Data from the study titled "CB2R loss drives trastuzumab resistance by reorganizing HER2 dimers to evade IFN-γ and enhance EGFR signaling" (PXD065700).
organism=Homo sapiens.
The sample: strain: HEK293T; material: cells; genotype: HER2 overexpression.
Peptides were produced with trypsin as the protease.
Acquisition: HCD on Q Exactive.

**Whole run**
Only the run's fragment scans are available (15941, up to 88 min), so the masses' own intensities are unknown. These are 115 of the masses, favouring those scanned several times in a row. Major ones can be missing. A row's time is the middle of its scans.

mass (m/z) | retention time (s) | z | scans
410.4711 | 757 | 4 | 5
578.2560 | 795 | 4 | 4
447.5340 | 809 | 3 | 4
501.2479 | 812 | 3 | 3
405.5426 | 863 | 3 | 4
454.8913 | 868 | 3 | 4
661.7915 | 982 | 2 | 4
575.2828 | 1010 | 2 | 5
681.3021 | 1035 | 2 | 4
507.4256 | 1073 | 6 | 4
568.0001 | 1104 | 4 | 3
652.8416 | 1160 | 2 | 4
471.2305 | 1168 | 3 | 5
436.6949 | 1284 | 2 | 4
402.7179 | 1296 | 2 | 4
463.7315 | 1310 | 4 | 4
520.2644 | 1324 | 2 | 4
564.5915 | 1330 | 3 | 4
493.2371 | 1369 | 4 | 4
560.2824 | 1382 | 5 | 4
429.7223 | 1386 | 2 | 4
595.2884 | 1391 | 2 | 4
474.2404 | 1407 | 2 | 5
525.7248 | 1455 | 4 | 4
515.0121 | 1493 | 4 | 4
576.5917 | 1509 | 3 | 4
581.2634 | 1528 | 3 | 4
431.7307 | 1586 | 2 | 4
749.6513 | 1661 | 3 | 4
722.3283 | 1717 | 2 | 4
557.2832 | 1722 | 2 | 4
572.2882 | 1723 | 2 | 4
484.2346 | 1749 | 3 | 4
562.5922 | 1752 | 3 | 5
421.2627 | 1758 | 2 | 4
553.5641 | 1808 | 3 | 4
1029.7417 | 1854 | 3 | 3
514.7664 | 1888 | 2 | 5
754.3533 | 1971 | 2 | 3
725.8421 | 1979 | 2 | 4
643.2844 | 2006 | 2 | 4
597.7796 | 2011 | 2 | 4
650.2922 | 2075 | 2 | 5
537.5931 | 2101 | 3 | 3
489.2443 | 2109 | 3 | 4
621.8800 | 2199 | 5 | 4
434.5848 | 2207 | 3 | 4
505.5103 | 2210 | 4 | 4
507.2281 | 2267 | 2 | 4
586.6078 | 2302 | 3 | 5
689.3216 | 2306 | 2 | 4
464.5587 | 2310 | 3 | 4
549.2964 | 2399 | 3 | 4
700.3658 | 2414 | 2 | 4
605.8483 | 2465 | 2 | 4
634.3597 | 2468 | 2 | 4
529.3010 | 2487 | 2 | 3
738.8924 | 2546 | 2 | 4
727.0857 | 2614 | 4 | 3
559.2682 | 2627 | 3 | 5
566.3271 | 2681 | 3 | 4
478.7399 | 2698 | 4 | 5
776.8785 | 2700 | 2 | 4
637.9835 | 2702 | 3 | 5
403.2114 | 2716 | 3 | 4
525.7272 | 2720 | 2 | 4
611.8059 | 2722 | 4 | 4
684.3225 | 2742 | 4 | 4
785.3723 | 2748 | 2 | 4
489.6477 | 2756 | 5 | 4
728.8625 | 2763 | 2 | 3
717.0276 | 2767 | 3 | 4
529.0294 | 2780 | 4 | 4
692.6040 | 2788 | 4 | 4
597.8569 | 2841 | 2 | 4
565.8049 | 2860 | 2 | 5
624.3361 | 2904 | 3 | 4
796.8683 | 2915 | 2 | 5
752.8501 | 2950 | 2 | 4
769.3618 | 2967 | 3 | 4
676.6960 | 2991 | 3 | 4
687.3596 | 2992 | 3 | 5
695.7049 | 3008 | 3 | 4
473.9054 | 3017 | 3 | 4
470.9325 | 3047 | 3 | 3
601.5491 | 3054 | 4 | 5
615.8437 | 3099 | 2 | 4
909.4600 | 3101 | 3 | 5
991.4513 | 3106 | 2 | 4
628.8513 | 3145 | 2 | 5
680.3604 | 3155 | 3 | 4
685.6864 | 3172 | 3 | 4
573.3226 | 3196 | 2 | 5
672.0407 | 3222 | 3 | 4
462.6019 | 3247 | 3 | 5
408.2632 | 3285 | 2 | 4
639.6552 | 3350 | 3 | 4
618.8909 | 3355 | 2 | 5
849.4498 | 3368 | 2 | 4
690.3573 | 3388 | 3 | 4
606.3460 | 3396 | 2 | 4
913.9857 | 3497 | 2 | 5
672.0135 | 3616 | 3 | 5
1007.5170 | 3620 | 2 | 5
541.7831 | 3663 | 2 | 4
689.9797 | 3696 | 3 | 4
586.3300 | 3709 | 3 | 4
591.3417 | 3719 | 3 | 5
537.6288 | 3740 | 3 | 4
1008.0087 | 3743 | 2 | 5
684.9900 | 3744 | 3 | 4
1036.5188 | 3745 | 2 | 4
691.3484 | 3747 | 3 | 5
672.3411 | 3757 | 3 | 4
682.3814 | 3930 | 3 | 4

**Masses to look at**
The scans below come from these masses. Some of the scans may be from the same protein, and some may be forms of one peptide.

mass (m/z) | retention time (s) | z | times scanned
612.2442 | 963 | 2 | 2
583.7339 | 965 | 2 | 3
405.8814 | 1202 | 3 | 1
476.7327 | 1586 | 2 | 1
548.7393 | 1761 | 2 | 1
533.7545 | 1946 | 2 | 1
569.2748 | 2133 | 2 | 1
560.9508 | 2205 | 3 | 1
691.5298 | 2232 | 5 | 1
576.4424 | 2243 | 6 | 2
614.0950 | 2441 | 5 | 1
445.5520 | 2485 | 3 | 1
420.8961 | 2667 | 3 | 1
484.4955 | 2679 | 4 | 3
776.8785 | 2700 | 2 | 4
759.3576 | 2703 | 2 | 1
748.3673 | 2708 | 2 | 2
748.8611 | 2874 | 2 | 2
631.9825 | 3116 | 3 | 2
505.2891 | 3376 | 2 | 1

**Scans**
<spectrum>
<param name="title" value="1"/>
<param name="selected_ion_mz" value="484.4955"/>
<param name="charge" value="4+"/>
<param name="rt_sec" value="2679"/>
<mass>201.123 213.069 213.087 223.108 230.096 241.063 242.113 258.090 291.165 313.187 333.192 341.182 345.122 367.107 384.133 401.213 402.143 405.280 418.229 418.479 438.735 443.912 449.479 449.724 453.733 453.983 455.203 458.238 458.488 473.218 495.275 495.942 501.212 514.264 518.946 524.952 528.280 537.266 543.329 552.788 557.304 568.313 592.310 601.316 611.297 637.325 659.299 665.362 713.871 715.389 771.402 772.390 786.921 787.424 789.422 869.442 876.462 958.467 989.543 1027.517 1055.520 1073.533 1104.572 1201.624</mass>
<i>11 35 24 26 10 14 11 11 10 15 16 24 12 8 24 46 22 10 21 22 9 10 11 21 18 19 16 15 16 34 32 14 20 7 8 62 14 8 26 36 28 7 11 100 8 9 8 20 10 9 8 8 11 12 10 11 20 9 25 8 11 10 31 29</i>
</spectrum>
Assignments:
- 333.192: y2 +WK
- 543.329: y4 +PI
- 592.310: y15+++
- 258.090: b2 +C(cam)P
- 345.122: b3 +S
- 402.143: b4 +G
- 501.212: b5 +V
- 786.921: y13-H2O++
- 384.133: b4-H2O
- 611.297: b6-H2O
- 230.096: a2
- 473.218: a5
- 787.424: y13-H2O++ M+1
ID: C(cam)PSGVKPDLSYM(cam)PIWK 20%; alternatively C(cam)PSGVKPD(cam)LSYMPIWK 10%; alternatively C(cam)PSGVK(cam)PDLSYMPIWK 10%
Source protein: Receptor tyrosine-protein kinase erbB-2 (ERBB2, P04626), if the peptide is right

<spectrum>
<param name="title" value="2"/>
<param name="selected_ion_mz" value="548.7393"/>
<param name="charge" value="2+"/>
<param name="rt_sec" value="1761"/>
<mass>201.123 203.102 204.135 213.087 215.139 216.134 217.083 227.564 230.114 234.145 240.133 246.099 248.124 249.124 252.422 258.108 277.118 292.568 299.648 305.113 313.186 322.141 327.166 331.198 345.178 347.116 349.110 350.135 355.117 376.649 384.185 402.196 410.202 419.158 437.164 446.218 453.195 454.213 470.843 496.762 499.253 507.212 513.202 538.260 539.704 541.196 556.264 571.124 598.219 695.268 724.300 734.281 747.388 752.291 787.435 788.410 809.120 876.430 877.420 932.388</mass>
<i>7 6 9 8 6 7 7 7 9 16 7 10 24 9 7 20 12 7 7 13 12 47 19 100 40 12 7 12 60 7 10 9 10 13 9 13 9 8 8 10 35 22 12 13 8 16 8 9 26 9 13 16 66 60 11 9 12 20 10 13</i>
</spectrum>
Assignments:
- 248.124: y2 +TQ
- 345.178: y3 +P
- 402.196: y4 +G
- 499.253: y5 +P
- 556.264: y6 +G
- 355.117: b3 +GHC(cam)
- 541.196: b4 +W
- 598.219: b5 +G
- 695.268: b6 +P
- 752.291: b7 +G
- 376.649: b7++
- 230.114: y2-H2O
- 327.166: y3-H2O
- 384.185: y4-H2O
- 538.260: y6-H2O
- 734.281: b7-H2O
- 932.388: b9-H2O
- 513.202: a4
- 724.300: a7
ID: GHC(cam)WGPGPTQ 99%
Source protein: Receptor tyrosine-protein kinase erbB-2 (ERBB2, P04626)

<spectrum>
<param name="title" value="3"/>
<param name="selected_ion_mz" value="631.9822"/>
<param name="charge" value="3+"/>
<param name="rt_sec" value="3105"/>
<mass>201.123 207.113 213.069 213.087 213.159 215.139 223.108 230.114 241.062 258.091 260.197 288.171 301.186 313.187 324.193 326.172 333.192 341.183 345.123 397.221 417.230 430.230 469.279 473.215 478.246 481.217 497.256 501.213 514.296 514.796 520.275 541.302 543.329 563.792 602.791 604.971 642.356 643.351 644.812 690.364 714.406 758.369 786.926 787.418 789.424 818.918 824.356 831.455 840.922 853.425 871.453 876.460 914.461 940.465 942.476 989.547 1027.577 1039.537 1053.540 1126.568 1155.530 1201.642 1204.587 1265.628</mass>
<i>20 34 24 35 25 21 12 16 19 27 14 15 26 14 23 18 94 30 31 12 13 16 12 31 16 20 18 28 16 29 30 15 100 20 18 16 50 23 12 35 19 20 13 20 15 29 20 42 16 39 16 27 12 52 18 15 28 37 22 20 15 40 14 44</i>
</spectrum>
Assignments:
- 333.192: y2 +WK
- 543.329: y4 +PI
- 690.364: y5 +M(ox)
- 853.425: y6 +Y
- 940.465: y7 +S
- 1053.540: y8 +L
- 1265.628: y10 +PD
- 818.918: y14++
- 258.091: b2 +C(cam)P
- 345.123: b3 +S
- 501.213: b5 +GV
- 1204.587: b11
- 602.791: b11++
- 876.460: y7-CH4SO
- 989.547: y8-CH4SO
- 786.926: y14-CH4SO++
- 824.356: b8-NH3
- 473.215: a5
- 326.172: int(PDL)
- 341.183: int(KPD)
- 397.221: int(PIW)
- 469.279: int(PSGVK)
ID: C(cam)PSGVKPDLSYM(ox)PIWK 99%
Source protein: Receptor tyrosine-protein kinase erbB-2 (ERBB2, P04626)

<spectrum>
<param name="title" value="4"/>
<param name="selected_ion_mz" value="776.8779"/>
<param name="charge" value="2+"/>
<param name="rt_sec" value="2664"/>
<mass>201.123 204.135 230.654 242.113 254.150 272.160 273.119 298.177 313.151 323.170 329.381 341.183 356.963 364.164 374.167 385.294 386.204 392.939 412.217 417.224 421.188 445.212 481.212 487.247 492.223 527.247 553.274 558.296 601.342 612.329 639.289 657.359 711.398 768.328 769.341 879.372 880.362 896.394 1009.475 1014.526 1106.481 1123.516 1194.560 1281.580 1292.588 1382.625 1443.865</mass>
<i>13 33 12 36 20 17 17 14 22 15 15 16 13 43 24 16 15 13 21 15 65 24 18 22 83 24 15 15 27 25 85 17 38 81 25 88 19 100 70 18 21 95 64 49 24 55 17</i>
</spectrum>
Assignments: none
ID: unknown

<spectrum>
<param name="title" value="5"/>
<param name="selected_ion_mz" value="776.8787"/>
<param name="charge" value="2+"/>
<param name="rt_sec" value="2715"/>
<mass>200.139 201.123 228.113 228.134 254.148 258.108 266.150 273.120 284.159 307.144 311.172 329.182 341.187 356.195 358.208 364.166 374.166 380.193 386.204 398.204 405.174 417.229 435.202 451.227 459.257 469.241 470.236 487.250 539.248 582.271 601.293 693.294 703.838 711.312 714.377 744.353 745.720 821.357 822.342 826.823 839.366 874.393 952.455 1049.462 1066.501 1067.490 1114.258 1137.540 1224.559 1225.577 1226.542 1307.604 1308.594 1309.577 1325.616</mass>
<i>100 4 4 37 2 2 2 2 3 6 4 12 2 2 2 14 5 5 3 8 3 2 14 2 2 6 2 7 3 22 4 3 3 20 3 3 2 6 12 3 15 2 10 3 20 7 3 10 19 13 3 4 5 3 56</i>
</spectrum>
Assignments:
- 307.144: y2 +C(cam)K
- 364.166: y3 +G
- 435.202: y4 +A
- 582.271: y5 +F
- 711.312: y6 +E
- 839.366: y7 +Q
- 952.455: y8 +I
- 1066.501: y9 +N
- 1137.540: y10 +A
- 1224.559: y11 +S
- 1325.616: y12 +T
- 228.134: b2 +(cam)-AV
- 329.182: b3 +T
- 487.250: b5 +SA
- 601.293: b6 +N
- 714.377: b7 +I
- 821.357: y7-H2O
- 822.342: y7-NH3
- 1307.604: y12-H2O
- 1308.594: y12-NH3
- 703.838: y13-H2O++
- 311.172: b3-H2O
- 398.204: b4-H2O
- 469.241: b5-H2O
- 200.139: a2
- 459.257: a5
- 201.123: int(VT)
- 258.108: int(QE)
- 273.120: int(SAN)
- 356.195: int(NIQ)
- 374.166: int(TSAN)
- 386.204: int(SANI)
- 405.174: int(QEF)
ID: (cam)-AVTSANIQEFAGC(cam)K 70%
Source protein: Receptor tyrosine-protein kinase erbB-2 (ERBB2, P04626), if the peptide is right

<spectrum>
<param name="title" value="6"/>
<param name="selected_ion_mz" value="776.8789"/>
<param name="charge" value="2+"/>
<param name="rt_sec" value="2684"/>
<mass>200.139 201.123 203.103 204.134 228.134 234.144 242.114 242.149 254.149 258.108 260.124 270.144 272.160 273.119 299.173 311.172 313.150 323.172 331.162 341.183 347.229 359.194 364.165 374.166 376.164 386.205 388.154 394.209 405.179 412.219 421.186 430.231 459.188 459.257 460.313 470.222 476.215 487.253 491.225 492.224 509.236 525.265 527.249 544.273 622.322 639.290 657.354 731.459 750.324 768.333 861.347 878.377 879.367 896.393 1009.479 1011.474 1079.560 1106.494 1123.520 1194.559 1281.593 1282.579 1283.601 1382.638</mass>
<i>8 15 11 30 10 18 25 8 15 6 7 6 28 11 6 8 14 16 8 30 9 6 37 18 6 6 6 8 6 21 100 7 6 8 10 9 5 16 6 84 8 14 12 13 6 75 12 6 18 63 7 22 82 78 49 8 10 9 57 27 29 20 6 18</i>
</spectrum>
Assignments: none
ID: unidentified

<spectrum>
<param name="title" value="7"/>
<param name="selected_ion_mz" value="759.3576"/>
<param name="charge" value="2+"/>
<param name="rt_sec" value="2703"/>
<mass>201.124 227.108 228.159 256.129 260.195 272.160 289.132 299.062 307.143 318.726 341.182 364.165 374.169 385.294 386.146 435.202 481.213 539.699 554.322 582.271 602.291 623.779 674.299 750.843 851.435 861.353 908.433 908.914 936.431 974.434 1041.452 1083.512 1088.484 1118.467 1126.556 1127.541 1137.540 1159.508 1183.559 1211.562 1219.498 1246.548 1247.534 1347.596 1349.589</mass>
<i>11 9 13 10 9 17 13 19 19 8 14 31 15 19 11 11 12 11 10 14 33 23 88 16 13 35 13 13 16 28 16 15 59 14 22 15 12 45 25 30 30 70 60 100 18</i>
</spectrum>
Assignments:
- 307.143: y2 +C(cam)K
- 364.165: y3 +G
- 435.202: y4 +A
- 582.271: y5 +F
- 861.353: y7 +QE(na)
- 974.434: y8 +I
- 1088.484: y9 +N
- 1159.508: y10 +A
- 1246.548: y11 +S
- 623.779: y11++
- 1347.596: y12 +T
- 674.299: y12++
- 272.160: b3 +AVT
- 936.431: b9
- 1083.512: b10 +F
- 1211.562: b12 +AG
- 289.132: y2-H2O
- 341.182: b4-H2O
- 750.843: p-NH3++
- 201.124: int(VT)
- 374.169: int(TSAN)
ID: AVTSANIQEFAGC(cam)K, carrying a sodium ion in place of a proton (+21.982 Da) at an undetermined site 90%
Source protein: Receptor tyrosine-protein kinase erbB-2 (ERBB2, P04626)

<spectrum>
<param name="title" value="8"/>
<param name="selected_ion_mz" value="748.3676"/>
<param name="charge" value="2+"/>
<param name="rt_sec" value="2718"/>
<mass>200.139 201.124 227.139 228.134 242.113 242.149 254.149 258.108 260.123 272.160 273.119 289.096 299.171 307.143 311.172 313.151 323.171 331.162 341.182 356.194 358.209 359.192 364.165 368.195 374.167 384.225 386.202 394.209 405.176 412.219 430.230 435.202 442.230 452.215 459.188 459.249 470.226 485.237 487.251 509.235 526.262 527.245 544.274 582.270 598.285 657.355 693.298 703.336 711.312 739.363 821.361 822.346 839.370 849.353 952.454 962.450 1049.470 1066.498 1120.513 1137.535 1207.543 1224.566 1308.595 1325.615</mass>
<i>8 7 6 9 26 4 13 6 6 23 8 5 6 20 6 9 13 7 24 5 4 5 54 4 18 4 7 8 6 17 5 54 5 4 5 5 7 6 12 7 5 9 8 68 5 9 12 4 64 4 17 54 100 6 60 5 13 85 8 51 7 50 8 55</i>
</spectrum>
Relative to scan 7, this peptide measures about 21.98 Da lighter. Shared peaks include that scan's b3, y2, y3, y4 and y5. Shifted by that mass: that scan's y7 to 839.370, y8 to 952.454, y9 to 1066.498, y10 to 1137.535, y11 to 1224.566.
Assignments:
- 307.143: y2 +C(cam)K
- 364.165: y3 +G
- 435.202: y4 +A
- 582.270: y5 +F
- 711.312: y6 +E
- 839.370: y7 +Q
- 952.454: y8 +I
- 1066.498: y9 +N
- 1137.535: y10 +A
- 1224.566: y11 +S
- 1325.615: y12 +T
- 272.160: b3 +AVT
- 359.192: b4 +S
- 430.230: b5 +A
- 544.274: b6 +N
- 657.355: b7 +I
- 693.298: y6-H2O
- 821.361: y7-H2O
- 822.346: y7-NH3
- 1049.470: y9-NH3
- 1120.513: y10-NH3
- 1207.543: y11-NH3
- 1308.595: y12-NH3
- 254.149: b3-H2O
- 341.182: b4-H2O
- 412.219: b5-H2O
- 526.262: b6-H2O
- 527.245: b6-NH3
- 739.363: p-H2O++
- 200.139: int(NI-CO)
- 201.124: int(VT)
- 228.134: int(NI)
- 242.113: int(TSA-H2O)
- 242.149: int(IQ)
- 258.108: int(QE)
- 260.123: int(TSA)
- 273.119: int(SAN)
- 289.096: int(AGC(cam))
- 299.171: int(ANI)
- 356.194: int(NIQ)
- 374.167: int(TSAN)
- 386.202: int(SANI)
- 405.176: int(QEF)
- 485.237: int(NIQE)
ID: AVTSANIQEFAGC(cam)K 99%
Source protein: Receptor tyrosine-protein kinase erbB-2 (ERBB2, P04626)

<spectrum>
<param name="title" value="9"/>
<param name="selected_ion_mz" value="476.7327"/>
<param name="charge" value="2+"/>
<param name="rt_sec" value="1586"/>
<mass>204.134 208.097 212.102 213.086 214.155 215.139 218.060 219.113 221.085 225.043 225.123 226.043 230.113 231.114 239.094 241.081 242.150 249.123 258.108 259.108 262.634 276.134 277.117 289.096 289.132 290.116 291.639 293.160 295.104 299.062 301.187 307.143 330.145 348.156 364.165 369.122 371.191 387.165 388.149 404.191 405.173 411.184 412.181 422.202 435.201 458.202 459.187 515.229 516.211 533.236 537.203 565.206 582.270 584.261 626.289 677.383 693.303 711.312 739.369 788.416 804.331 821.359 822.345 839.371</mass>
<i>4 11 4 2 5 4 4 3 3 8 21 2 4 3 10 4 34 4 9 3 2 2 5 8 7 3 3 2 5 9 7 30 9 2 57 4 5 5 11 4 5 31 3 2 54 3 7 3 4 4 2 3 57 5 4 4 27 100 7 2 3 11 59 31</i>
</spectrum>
Against scan 8, the neutral mass is about 543.27 Da lighter. Shared peaks include scan 8's y2, y3, y4, y5, y6 and y7.
Assignments:
- 307.143: y2 +C(cam)K
- 364.165: y3 +G
- 435.201: y4 +A
- 582.270: y5 +F
- 291.639: y5++
- 711.312: y6 +E
- 839.371: y7 +Q
- 242.150: b2 +IQ
- 371.191: b3 +E
- 289.132: y2-H2O
- 290.116: y2-NH3
- 693.303: y6-H2O
- 821.359: y7-H2O
- 822.345: y7-NH3
- 411.184: y7-H2O++
- 225.123: b2-NH3
- 214.155: a2
- 218.060: int(GC(cam))
- 219.113: int(FA)
- 230.113: int(QE-CO)
- 249.123: int(EF-CO)
- 258.108: int(QE)
- 259.108: int(EF-H2O)
- 276.134: int(FAG)
- 277.117: int(EF)
- 289.096: int(AGC(cam))
- 330.145: int(EFA-H2O)
- 348.156: int(EFA)
- 387.165: int(QEF-H2O)
- 405.173: int(QEF)
ID: IQEFAGC(cam)K 99%
Source protein: Receptor tyrosine-protein kinase erbB-2 (ERBB2, P04626)

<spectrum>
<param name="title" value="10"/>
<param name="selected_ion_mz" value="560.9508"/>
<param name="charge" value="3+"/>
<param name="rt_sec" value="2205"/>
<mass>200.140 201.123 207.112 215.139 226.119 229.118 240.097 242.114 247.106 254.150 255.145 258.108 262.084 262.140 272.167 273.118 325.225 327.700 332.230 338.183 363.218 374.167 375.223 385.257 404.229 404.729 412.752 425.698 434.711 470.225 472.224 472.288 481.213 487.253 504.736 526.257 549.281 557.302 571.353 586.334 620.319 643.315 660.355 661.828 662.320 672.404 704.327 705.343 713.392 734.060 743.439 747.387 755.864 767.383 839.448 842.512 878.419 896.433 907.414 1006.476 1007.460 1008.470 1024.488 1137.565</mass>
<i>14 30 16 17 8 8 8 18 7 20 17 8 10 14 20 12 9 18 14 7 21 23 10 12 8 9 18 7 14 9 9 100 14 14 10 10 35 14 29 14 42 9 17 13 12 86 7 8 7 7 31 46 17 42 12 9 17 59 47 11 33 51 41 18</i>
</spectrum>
Compared with scan 8, this peptide measures about 185.11 Da heavier. Moved by the same mass: that scan's y3 to 549.281 (y4 here), y4 to 620.319 (y5 here), y5 to 767.383 (y6 here), y6 to 896.433 (y7 here), y7 to 1024.488 (y8 here).
Assignments:
- 332.230: y2 +K(cam)K
- 549.281: y4 +GC(cam)
- 620.319: y5 +A
- 767.383: y6 +F
- 896.433: y7 +E
- 1024.488: y8 +Q
- 1137.565: y9 +I
- 661.828: y11++ +AN
- 705.343: y12++ +S
- 755.864: y13++ +T
- 878.419: y7-H2O
- 1006.476: y8-H2O
- 1007.460: y8-NH3
- 254.150: b3-H2O
- 526.257: b6-H2O
- 273.118: int(SAN)
- 374.167: int(TSAN)
ID: AVTSANIQEFAGC(cam)K(cam)K 70%; alternatively AVTSANIQEFAGC(cam)KK(cam) 5%
Source protein: Receptor tyrosine-protein kinase erbB-2 (ERBB2, P04626), if the peptide is right

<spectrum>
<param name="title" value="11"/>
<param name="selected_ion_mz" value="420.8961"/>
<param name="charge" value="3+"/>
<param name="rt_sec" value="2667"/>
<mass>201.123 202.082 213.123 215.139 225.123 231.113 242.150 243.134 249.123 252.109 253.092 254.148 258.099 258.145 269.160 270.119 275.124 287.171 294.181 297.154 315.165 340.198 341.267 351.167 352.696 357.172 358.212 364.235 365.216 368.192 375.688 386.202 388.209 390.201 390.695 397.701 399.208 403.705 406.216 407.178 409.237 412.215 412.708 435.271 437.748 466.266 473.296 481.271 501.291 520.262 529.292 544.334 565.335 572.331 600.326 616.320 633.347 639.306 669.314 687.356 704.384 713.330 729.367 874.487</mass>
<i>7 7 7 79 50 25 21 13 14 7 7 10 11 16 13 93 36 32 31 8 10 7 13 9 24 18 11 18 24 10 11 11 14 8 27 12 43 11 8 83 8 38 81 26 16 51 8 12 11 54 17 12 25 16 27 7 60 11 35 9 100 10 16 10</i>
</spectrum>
Assignments:
- 270.119: y2 +HN
- 407.178: y3 +H
- 520.262: y4 +I
- 633.347: y5 +L
- 704.384: y6 +A
- 352.696: y6++
- 409.237: y7++ +L
- 874.487: y8 +G
- 437.748: y8++
- 243.134: b2 +EL
- 252.109: y2-H2O
- 253.092: y2-NH3
- 616.320: y5-NH3
- 687.356: y6-NH3
- 225.123: b2-H2O
- 215.139: a2
- 202.082: int(GSG)
- 242.150: int(GLA)
- 258.145: int(LGS)
- 275.124: int(HH)
- 315.165: int(LGSG)
- 364.235: int(LIH)
- 388.209: int(IHH)
- 435.271: int(ALIH)
- 501.291: int(LIHH)
ID: ELGSGLALIHHN 99%
Source protein: Receptor tyrosine-protein kinase erbB-2 (ERBB2, P04626)

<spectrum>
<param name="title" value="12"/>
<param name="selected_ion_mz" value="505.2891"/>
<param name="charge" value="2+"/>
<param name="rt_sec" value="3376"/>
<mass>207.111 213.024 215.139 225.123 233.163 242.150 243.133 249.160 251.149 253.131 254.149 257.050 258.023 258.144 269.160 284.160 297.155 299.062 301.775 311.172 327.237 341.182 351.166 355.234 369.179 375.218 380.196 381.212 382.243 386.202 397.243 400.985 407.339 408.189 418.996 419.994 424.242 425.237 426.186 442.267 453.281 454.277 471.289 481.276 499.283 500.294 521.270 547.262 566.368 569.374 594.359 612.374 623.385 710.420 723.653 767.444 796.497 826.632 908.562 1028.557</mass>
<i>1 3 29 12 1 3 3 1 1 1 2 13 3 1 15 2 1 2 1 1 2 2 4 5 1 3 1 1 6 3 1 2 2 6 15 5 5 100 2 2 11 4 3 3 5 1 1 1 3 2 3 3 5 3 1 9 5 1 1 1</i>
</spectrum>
Compared with scan 11, the neutral mass is about 251.10 Da lighter. The peaks in common include scan 11's b2. Shifted by that mass: scan 11's y4 to 269.160 (y2 here), y5 to 382.243 (y3 here), y6 to 453.281 (y4 here), y8 to 623.385 (y6 here).
Assignments:
- 269.160: y2 +IH
- 382.243: y3 +L
- 453.281: y4 +A
- 566.368: y5 +L
- 623.385: y6 +G
- 710.420: y7 +S
- 767.444: y8 +G
- 243.133: b2 +EL
- 251.149: y2-H2O
- 375.218: y8-H2O++
- 225.123: b2-H2O
- 369.179: b4-H2O
- 215.139: a2
- 242.150: int(GLA)
- 258.144: int(LGS)
- 355.234: int(GLAL)
ID: ELGSGLALIH 99%
Source protein: Receptor tyrosine-protein kinase erbB-2 (ERBB2, P04626)

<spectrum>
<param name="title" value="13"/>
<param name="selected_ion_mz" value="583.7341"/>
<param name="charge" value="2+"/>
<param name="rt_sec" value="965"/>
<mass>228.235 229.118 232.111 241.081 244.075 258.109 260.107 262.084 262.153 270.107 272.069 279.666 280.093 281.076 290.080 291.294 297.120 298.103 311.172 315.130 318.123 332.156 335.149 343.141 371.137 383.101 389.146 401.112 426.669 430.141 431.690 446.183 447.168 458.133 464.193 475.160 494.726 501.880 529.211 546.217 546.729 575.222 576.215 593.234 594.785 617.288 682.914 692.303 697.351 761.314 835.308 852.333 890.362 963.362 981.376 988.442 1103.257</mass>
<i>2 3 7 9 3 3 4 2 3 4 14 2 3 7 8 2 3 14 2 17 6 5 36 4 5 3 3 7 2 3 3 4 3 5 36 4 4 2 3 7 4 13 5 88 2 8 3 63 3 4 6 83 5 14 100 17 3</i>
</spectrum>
Assignments:
- 335.149: y2 +C(cam)R
- 464.193: y3 +E
- 593.234: y4 +E
- 297.120: y4++
- 692.303: y5 +V
- 852.333: y6 +C(cam)
- 426.669: y6++
- 981.376: y7 +E
- 315.130: b3 +GQE
- 475.160: b4 +C(cam)
- 318.123: y2-NH3
- 446.183: y3-H2O
- 447.168: y3-NH3
- 835.308: y6-NH3
- 963.362: y7-H2O
- 546.217: y8-H2O++
- 298.103: b3-NH3
- 458.133: b4-NH3
- 575.222: p-NH3++
- 229.118: int(VE)
- 232.111: int(C(cam)V-CO)
- 258.109: int(QE)
- 260.107: int(C(cam)V)
- 262.084: int(EC(cam)-CO)
- 272.069: int(EC(cam)-H2O)
- 290.080: int(EC(cam))
- 371.137: int(EC(cam)V-H2O)
- 389.146: int(EC(cam)V)
ID: GQEC(cam)VEEC(cam)R 99%
Source protein: Receptor tyrosine-protein kinase erbB-2 (ERBB2, P04626)

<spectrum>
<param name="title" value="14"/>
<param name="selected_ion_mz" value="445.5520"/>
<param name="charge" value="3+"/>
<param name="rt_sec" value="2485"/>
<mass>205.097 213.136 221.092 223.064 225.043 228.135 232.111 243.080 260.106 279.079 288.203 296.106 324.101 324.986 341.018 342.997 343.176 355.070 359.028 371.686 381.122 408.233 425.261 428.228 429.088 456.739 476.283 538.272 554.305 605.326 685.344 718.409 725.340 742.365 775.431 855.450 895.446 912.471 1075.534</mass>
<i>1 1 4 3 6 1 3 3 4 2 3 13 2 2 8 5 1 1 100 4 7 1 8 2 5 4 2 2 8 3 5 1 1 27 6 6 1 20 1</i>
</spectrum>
Assignments:
- 288.203: y2 +LR
- 425.261: y3 +H
- 213.136: y3++
- 554.305: y4 +E
- 685.344: y5 +M
- 343.176: y5++
- 742.365: y6 +G
- 371.686: y6++
- 855.450: y7 +L
- 428.228: y7++
- 912.471: y8 +G
- 456.739: y8++
- 1075.534: y9 +Y
- 538.272: y9++
- 260.106: b2 +VC(cam)
- 408.233: y3-NH3
- 725.340: y6-NH3
- 895.446: y8-NH3
- 232.111: a2
- 228.135: int(GLG)
- 381.122: int(C(cam)YG)
ID: VC(cam)YGLGMEHLR 99%
Source protein: Receptor tyrosine-protein kinase erbB-2 (ERBB2, P04626)

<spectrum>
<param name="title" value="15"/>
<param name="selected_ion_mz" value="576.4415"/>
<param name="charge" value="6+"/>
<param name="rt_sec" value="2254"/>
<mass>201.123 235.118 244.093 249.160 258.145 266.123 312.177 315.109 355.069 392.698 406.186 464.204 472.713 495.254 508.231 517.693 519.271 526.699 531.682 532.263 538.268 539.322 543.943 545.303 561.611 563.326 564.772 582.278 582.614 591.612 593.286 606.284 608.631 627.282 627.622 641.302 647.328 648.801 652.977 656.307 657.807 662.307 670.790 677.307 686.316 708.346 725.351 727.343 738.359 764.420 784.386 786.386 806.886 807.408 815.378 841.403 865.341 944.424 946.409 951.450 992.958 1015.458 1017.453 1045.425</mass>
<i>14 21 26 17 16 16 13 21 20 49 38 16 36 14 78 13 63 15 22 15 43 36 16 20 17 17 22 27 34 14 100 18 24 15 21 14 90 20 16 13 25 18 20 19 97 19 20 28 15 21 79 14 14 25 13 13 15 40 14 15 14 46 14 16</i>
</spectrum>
Assignments:
- 406.186: y3 +C(cam)AR
- 519.271: y4 +L
- 647.328: y5 +Q
- 784.386: y6 +H
- 392.698: y6++
- 944.424: y7 +C(cam)
- 472.713: y7++
- 1015.458: y8 +A
- 508.231: y8++
- 564.772: y9++ +L
- 593.286: y10++ +G
- 657.807: y11++ +E
- 686.316: y12++ +G
- 608.631: b16+++
- 464.204: y7-NH3++
- 648.801: y11-H2O++
- 677.307: y12-H2O++
- 727.343: y13-NH3++
- 235.118: int(PH)
- 244.093: int(GEG)
- 266.123: int(HQ)
ID: NPHQALLHTANRPEDEC(cam)VGEGLAC(cam)HQLC(cam)AR 90%
Source protein: Receptor tyrosine-protein kinase erbB-2 (ERBB2, P04626)

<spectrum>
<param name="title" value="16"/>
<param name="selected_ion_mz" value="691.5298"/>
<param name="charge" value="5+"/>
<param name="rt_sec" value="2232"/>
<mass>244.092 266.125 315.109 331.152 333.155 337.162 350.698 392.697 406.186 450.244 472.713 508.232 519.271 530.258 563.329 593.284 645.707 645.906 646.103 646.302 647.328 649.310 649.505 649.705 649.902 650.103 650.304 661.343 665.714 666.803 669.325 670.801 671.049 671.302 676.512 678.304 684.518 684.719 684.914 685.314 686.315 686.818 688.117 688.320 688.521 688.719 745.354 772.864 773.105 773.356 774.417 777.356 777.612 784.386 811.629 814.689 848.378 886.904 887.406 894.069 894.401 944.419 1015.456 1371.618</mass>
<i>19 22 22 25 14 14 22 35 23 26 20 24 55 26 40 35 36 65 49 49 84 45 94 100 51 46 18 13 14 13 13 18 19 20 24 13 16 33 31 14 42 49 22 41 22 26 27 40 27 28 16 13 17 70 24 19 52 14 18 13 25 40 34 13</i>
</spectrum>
The same neutral mass as scan 15, in a different charge state and at about the same time. Shared peaks include that scan's y6, y6++, y7, y7++, y8, y8++, y10++ and y12++.
Assignments:
- 406.186: y3 +C(cam)AR
- 519.271: y4 +L
- 647.328: y5 +Q
- 784.386: y6 +H
- 392.697: y6++
- 944.419: y7 +C(cam)
- 472.713: y7++
- 1015.456: y8 +A
- 508.232: y8++
- 593.284: y10++ +GL
- 1371.618: y12 +GE
- 686.315: y12++
- 814.689: y21+++
- 848.378: y22+++ +T
- 894.069: y23+++ +H
- 649.310: y28^5
- 661.343: b6
- 774.417: b7 +L
- 331.152: b3-H2O
- 688.117: p-NH3^5
- 244.092: int(GEG)
- 337.162: int(HQA)
- 450.244: int(HQAL)
- 649.505: y28^5 M+1
- 649.705: y28^5 M+2
- 649.902: y28^5 M+3
- 686.818: y12++ M+1
- 688.320: p-NH3^5 M+1
- 688.521: p-NH3^5 M+2
- 688.719: p-NH3^5 M+3
- 894.401: y23+++ M+1
ID: NPHQALLHTANRPEDEC(cam)VGEGLAC(cam)HQLC(cam)AR 90%
Source protein: Receptor tyrosine-protein kinase erbB-2 (ERBB2, P04626)

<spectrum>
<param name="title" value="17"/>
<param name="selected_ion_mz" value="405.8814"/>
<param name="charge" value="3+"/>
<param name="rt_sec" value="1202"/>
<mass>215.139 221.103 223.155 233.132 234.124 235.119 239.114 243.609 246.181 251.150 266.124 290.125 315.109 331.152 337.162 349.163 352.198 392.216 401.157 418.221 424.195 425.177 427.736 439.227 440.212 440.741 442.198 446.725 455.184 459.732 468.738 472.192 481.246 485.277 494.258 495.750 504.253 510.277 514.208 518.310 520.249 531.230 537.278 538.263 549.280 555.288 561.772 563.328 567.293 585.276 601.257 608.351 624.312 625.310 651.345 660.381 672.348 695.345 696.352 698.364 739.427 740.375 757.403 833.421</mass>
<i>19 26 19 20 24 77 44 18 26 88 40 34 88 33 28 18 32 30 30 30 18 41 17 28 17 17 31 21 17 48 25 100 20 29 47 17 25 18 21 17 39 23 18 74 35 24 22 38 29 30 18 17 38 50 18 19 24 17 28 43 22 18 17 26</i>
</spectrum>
Assignments:
- 442.198: y4
- 555.288: y5 +L
- 349.163: b3 +NPH
- 239.114: b4++ +Q
- 424.195: y4-H2O
- 425.177: y4-NH3
- 537.278: y5-H2O
- 538.263: y5-NH3
- 651.345: y6-NH3
- 494.258: y9-NH3++
- 331.152: b3-H2O
- 531.230: b5-NH3
- 266.124: b5-NH3++
- 757.403: b7-NH3
- 337.162: int(HQA)
- 352.198: int(LHT)
- 660.381: int(PHQALL)
ID: NPHQALLHTAN 85%
Source protein: Receptor tyrosine-protein kinase erbB-2 (ERBB2, P04626)

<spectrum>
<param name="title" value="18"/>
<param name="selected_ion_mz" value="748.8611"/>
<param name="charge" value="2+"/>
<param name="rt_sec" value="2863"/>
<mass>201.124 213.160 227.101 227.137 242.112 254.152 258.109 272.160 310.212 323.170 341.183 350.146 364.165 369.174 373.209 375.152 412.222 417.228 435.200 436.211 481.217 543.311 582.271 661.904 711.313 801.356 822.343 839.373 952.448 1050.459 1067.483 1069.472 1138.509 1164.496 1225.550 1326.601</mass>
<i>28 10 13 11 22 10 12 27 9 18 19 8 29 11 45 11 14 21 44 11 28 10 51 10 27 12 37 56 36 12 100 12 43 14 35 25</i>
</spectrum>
Compared with scan 8, this peptide measures about 0.99 Da heavier. The peaks in common include that scan's b3, y3, y4, y5, y6, y7 and y8. Shifted by that mass: that scan's y9 to 1067.483, y10 to 1138.509, y11 to 1225.550, y12 to 1326.601.
Assignments:
- 364.165: y3 +GC(cam)K
- 435.200: y4 +A
- 582.271: y5 +F
- 711.313: y6 +E
- 839.373: y7 +Q
- 952.448: y8 +I
- 1067.483: y9 +N(deam)
- 1138.509: y10 +A
- 1225.550: y11 +S
- 1326.601: y12 +T
- 272.160: b3 +AVT
- 822.343: y7-NH3
- 1050.459: y9-NH3
- 254.152: b3-H2O
- 341.183: b4-H2O
- 412.222: b5-H2O
- 201.124: int(VT)
- 258.109: int(QE)
- 375.152: int(TSAN(deam))
ID: AVTSAN(deam)IQEFAGC(cam)K 98%
Source protein: Receptor tyrosine-protein kinase erbB-2 (ERBB2, P04626)

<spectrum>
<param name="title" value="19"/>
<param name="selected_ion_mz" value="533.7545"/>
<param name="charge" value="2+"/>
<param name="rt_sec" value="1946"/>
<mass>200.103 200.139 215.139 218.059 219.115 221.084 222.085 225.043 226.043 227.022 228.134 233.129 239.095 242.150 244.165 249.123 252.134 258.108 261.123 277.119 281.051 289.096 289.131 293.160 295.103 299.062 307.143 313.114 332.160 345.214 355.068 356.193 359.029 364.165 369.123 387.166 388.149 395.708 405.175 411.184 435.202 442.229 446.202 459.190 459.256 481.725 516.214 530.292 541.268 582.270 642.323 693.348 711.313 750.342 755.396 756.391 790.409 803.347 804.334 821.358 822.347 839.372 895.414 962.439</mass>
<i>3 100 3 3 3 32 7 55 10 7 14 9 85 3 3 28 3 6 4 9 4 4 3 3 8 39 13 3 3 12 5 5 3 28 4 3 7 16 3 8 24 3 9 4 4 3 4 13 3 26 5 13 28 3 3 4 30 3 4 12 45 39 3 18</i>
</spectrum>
Relative to scan 9, the neutral mass is about 114.04 Da heavier. Shared peaks include that scan's y2, y3, y4, y5, y6 and y7. Shifted by that mass: that scan's b2 to 356.193 (b3 here).
Assignments:
- 307.143: y2 +C(cam)K
- 364.165: y3 +G
- 435.202: y4 +A
- 582.270: y5 +F
- 711.313: y6 +E
- 839.372: y7 +Q
- 228.134: b2 +NI
- 356.193: b3 +Q
- 289.131: y2-H2O
- 821.358: y7-H2O
- 822.347: y7-NH3
- 411.184: y7-H2O++
- 200.139: a2
- 289.096: int(AGC(cam))
- 387.166: int(QEF-H2O)
- 405.175: int(QEF)
ID: NIQEFAGC(cam)K 99%
Source protein: Receptor tyrosine-protein kinase erbB-2 (ERBB2, P04626)

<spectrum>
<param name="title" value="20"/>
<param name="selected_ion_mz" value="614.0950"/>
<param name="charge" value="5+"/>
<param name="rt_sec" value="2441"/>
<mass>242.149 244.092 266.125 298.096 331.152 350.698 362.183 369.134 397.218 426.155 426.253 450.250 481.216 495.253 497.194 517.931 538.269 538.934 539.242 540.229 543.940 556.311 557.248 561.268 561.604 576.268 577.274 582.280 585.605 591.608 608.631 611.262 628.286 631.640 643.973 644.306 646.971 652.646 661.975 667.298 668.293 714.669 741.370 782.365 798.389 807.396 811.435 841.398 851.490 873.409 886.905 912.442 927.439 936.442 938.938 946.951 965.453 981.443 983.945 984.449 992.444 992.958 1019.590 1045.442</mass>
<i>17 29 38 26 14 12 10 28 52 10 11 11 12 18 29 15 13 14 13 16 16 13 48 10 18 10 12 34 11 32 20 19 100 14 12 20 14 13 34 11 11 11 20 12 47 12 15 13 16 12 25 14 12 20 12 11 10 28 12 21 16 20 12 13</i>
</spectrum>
Compared with scan 15, this peptide measures about 387.17 Da lighter. Recurring here: that scan's b16+++. Moved by the same mass: scan 15's y6 to 397.218 (y3 here), y7 to 557.248 (y4 here), y8 to 628.286 (y5 here).
Assignments:
- 397.218: y3 +HQL
- 557.248: y4 +C(cam)
- 628.286: y5 +A
- 741.370: y6 +L
- 798.389: y7 +G
- 927.439: y8 +E
- 984.449: y9 +G
- 912.442: b16++
- 608.631: b16+++
- 992.444: b17++ +C(cam)
- 661.975: b17+++
- 936.442: b25+++
- 242.149: y2-H2O
- 539.242: y4-H2O
- 540.229: y4-NH3
- 611.262: y5-NH3
- 331.152: b3-H2O
- 644.306: b6-NH3
- 983.945: b17-NH3++
- 244.092: int(GEG)
- 369.134: int(AC(cam)H)
- 426.155: int(C(cam)HQ)
- 497.194: int(AC(cam)HQ)
ID: NPHQALLHTANRPEDEC(cam)VGEGLAC(cam)HQL 90%
Source protein: Receptor tyrosine-protein kinase erbB-2 (ERBB2, P04626)

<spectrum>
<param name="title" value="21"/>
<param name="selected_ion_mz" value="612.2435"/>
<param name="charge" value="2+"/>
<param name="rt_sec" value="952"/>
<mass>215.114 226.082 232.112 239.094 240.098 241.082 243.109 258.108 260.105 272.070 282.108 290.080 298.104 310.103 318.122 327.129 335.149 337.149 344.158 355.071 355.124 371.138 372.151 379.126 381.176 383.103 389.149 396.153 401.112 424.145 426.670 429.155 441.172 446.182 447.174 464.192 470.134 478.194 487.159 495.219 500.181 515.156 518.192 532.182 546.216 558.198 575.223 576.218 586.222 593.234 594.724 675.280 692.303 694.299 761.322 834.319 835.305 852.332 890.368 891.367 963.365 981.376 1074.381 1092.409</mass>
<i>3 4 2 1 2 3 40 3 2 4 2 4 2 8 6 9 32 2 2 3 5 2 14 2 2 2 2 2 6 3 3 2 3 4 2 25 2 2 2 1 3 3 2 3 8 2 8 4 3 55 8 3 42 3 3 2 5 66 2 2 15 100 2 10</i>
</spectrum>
Against scan 13, the neutral mass is about 57.02 Da heavier. The peaks in common include scan 13's y2, y3, y4, y5, y6, y6++ and y7. Moved by the same mass: scan 13's b3 to 372.151, b4 to 532.182.
Assignments:
- 335.149: y2 +C(cam)R
- 464.192: y3 +E
- 593.234: y4 +E
- 692.303: y5 +V
- 852.332: y6 +C(cam)
- 426.670: y6++
- 981.376: y7 +E
- 243.109: b2 +(cam)-GQ
- 372.151: b3 +E
- 532.182: b4 +C(cam)
- 318.122: y2-NH3
- 446.182: y3-H2O
- 575.223: y4-H2O
- 675.280: y5-NH3
- 834.319: y6-H2O
- 835.305: y6-NH3
- 963.365: y7-H2O
- 1092.409: y8-NH3
- 546.216: y8-H2O++
- 226.082: b2-NH3
- 355.124: b3-NH3
- 515.156: b4-NH3
- 215.114: a2
- 344.158: a3
- 232.112: int(C(cam)V-CO)
- 240.098: int(QE-H2O)
- 258.108: int(QE)
- 260.105: int(C(cam)V)
- 272.070: int(EC(cam)-H2O)
- 290.080: int(EC(cam))
- 371.138: int(EC(cam)V-H2O)
- 389.149: int(EC(cam)V)
- 518.192: int(EC(cam)VE)
ID: (cam)-GQEC(cam)VEEC(cam)R 75%
Source protein: Receptor tyrosine-protein kinase erbB-2 (ERBB2, P04626), if the peptide is right

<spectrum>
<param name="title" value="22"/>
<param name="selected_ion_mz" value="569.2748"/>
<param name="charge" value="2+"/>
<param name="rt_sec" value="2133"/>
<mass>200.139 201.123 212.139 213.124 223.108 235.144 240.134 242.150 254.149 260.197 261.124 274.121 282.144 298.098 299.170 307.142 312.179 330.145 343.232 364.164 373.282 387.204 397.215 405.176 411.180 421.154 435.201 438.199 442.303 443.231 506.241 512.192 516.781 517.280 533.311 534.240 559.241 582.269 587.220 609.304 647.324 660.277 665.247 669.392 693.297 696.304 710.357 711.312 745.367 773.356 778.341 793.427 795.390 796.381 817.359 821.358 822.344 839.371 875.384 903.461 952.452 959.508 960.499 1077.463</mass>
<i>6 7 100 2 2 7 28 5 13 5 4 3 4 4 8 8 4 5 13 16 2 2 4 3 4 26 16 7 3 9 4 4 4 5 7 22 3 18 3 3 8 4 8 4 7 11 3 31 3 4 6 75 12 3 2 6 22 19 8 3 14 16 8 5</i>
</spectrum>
Compared with scan 19, the neutral mass is about 71.04 Da heavier. Shared peaks include scan 19's y2, y3, y4, y5, y6 and y7. Moved by the same mass: scan 19's b2 to 299.170 (b3 here).
Assignments:
- 307.142: y2 +C(cam)K
- 364.164: y3 +G
- 435.201: y4 +A
- 582.269: y5 +F
- 711.312: y6 +E
- 839.371: y7 +Q
- 952.452: y8 +I
- 299.170: b3 +ANI
- 693.297: y6-H2O
- 821.358: y7-H2O
- 822.344: y7-NH3
- 411.180: y7-H2O++
- 282.144: b3-NH3
- 405.176: int(QEF)
ID: ANIQEFAGC(cam)K 99%
Source protein: Receptor tyrosine-protein kinase erbB-2 (ERBB2, P04626)

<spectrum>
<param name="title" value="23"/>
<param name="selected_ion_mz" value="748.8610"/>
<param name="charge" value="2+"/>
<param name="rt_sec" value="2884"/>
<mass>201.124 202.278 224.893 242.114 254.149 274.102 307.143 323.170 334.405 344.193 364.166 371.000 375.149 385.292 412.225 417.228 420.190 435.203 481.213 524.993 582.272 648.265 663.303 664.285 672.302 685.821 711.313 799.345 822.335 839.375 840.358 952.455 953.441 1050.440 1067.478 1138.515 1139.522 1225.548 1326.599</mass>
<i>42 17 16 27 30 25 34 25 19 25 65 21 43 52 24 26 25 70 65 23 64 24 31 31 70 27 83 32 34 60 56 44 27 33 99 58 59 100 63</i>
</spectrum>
Same precursor as scan 18 and at about the same time. The peaks in common include scan 18's y5, y6, y7, y8, y9, y10, y11 and y12.
Assignments:
- 307.143: y2 +C(cam)K
- 364.166: y3 +G
- 435.203: y4 +A
- 582.272: y5 +F
- 711.313: y6 +E
- 839.375: y7 +Q
- 420.190: y7++
- 952.455: y8 +I
- 1067.478: y9 +N(deam)
- 1138.515: y10 +A
- 1225.548: y11 +S
- 1326.599: y12 +T
- 822.335: y7-NH3
- 1050.440: y9-NH3
- 254.149: b3-H2O
- 412.225: b5-H2O
- 201.124: int(VT)
- 274.102: int(SAN(deam))
- 375.149: int(TSAN(deam))
- 1139.522: y10 M+1
ID: AVTSAN(deam)IQEFAGC(cam)K 80%; alternatively AVTSANIQ(deam)EFAGC(cam)K 15%
Source protein: Receptor tyrosine-protein kinase erbB-2 (ERBB2, P04626)

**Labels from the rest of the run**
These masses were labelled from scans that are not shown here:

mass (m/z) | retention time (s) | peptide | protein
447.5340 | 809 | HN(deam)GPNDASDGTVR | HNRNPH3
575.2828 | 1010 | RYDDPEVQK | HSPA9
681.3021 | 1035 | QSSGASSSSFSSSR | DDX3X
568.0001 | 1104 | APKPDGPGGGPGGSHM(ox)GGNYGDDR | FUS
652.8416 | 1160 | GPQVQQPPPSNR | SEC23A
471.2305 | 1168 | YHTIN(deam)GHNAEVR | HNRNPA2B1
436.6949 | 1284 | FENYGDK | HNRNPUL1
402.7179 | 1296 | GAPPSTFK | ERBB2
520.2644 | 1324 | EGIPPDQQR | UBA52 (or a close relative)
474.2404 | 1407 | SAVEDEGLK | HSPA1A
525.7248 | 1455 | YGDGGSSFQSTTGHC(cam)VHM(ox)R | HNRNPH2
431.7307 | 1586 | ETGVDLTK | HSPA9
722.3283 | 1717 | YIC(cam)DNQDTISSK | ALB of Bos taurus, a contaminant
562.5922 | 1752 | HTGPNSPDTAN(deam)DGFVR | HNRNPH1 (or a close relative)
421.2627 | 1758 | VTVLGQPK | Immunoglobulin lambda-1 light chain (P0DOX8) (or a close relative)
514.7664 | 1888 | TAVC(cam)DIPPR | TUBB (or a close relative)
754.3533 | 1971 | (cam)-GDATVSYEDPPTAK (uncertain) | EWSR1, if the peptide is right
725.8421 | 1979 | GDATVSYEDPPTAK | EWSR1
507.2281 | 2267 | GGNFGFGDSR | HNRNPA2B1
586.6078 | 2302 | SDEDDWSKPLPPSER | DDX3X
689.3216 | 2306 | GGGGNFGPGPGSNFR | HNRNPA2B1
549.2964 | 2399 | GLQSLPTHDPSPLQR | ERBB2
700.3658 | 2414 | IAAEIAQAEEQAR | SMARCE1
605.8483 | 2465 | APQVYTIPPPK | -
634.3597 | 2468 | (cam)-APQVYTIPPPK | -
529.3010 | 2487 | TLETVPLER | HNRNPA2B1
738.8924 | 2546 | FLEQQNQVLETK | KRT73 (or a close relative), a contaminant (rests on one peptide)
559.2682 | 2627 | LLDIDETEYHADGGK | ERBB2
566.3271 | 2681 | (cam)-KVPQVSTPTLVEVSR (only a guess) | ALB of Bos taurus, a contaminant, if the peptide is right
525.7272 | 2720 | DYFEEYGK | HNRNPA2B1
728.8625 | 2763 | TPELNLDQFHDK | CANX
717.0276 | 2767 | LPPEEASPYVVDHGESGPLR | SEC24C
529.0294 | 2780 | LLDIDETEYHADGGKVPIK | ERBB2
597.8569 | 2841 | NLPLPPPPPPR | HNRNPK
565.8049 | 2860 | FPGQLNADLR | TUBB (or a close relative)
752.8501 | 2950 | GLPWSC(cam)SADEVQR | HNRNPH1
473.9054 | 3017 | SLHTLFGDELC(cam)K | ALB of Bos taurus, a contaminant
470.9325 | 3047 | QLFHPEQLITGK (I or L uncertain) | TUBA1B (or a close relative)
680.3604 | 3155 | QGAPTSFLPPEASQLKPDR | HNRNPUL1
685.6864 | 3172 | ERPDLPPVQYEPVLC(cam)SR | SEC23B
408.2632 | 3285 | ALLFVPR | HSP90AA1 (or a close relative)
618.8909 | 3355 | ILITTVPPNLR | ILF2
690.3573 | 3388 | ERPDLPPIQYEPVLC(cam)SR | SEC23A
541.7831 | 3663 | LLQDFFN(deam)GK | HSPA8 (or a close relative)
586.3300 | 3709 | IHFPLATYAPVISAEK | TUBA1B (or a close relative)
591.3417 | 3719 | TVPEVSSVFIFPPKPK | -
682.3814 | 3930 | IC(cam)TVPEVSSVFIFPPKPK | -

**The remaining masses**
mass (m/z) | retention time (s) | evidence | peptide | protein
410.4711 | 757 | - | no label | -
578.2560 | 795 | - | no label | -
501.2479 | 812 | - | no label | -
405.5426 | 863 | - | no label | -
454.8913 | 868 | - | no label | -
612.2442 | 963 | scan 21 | (cam)-GQEC(cam)VEEC(cam)R (uncertain) | ERBB2, if the peptide is right
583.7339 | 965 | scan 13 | GQEC(cam)VEEC(cam)R | ERBB2
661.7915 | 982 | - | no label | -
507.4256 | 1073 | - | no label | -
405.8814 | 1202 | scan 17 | NPHQALLHTAN | ERBB2
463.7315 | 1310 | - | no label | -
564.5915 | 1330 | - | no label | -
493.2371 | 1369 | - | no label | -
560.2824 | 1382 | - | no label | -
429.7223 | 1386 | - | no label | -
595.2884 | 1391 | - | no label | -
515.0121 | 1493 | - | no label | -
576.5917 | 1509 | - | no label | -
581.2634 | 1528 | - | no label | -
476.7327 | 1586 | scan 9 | IQEFAGC(cam)K | ERBB2
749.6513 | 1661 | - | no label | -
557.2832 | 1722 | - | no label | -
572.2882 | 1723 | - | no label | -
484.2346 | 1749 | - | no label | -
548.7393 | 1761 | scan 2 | GHC(cam)WGPGPTQ | ERBB2
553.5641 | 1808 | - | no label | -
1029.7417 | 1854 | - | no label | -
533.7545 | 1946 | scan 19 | NIQEFAGC(cam)K | ERBB2
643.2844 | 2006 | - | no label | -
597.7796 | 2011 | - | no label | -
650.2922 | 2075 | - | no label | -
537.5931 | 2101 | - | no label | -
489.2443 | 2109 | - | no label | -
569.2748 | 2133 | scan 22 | ANIQEFAGC(cam)K | ERBB2
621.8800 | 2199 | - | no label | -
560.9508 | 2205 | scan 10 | AVTSANIQEFAGC(cam)K(cam)K (uncertain) | ERBB2, if the peptide is right
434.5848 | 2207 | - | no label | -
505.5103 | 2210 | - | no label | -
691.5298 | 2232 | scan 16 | NPHQALLHTANRPEDEC(cam)VGEGLAC(cam)HQLC(cam)AR | ERBB2
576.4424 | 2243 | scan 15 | NPHQALLHTANRPEDEC(cam)VGEGLAC(cam)HQLC(cam)AR | ERBB2
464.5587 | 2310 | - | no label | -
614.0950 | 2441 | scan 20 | NPHQALLHTANRPEDEC(cam)VGEGLAC(cam)HQL | ERBB2
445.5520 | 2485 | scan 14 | VC(cam)YGLGMEHLR | ERBB2
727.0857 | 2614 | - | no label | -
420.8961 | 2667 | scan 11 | ELGSGLALIHHN | ERBB2
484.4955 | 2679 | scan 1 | C(cam)PSGVKPDLSYM(cam)PIWK (only a guess) | ERBB2, if the peptide is right
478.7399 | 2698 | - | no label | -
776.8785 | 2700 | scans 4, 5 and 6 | (cam)-AVTSANIQEFAGC(cam)K (uncertain) | ERBB2, if the peptide is right
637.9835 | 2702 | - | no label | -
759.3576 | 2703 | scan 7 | AVTSANIQEFAGC(cam)K with a sodium ion in place of a proton (+21.982 Da); the site is not settled | ERBB2
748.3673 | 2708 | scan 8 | AVTSANIQEFAGC(cam)K | ERBB2
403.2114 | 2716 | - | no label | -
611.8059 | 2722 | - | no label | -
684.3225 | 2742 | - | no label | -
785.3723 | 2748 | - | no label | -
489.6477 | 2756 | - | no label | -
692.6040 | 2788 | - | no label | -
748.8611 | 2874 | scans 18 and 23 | AVTSAN(deam)IQEFAGC(cam)K | ERBB2
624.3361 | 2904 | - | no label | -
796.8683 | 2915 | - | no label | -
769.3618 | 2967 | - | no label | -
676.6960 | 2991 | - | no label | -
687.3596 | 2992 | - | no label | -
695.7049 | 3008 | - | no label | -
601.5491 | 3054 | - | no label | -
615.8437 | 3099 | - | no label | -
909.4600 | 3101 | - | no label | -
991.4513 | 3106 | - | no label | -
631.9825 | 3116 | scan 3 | C(cam)PSGVKPDLSYM(ox)PIWK | ERBB2
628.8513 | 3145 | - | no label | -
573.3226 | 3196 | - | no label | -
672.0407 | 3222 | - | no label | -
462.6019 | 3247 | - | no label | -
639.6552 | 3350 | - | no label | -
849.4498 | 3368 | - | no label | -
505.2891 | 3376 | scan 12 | ELGSGLALIH | ERBB2
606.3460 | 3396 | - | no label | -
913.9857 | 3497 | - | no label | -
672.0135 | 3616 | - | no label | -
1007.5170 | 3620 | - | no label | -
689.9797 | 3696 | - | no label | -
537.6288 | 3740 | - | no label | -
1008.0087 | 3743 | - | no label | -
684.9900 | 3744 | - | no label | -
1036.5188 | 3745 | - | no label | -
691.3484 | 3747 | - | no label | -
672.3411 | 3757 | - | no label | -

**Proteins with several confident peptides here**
- Scans 2, 3, 7, 8, 9, 11, 12, 13, 14, 15, 16, 17, 18, 19, 20, 22 and 23: 13 peptides of Receptor tyrosine-protein kinase erbB-2 (ERBB2, P04626). These scans cover residues 341-351, 355-368, 460-471, 488-527, 537-545 and 600-615 of its 1255 residues. Scans 1, 5, 10 and 21 may belong here too.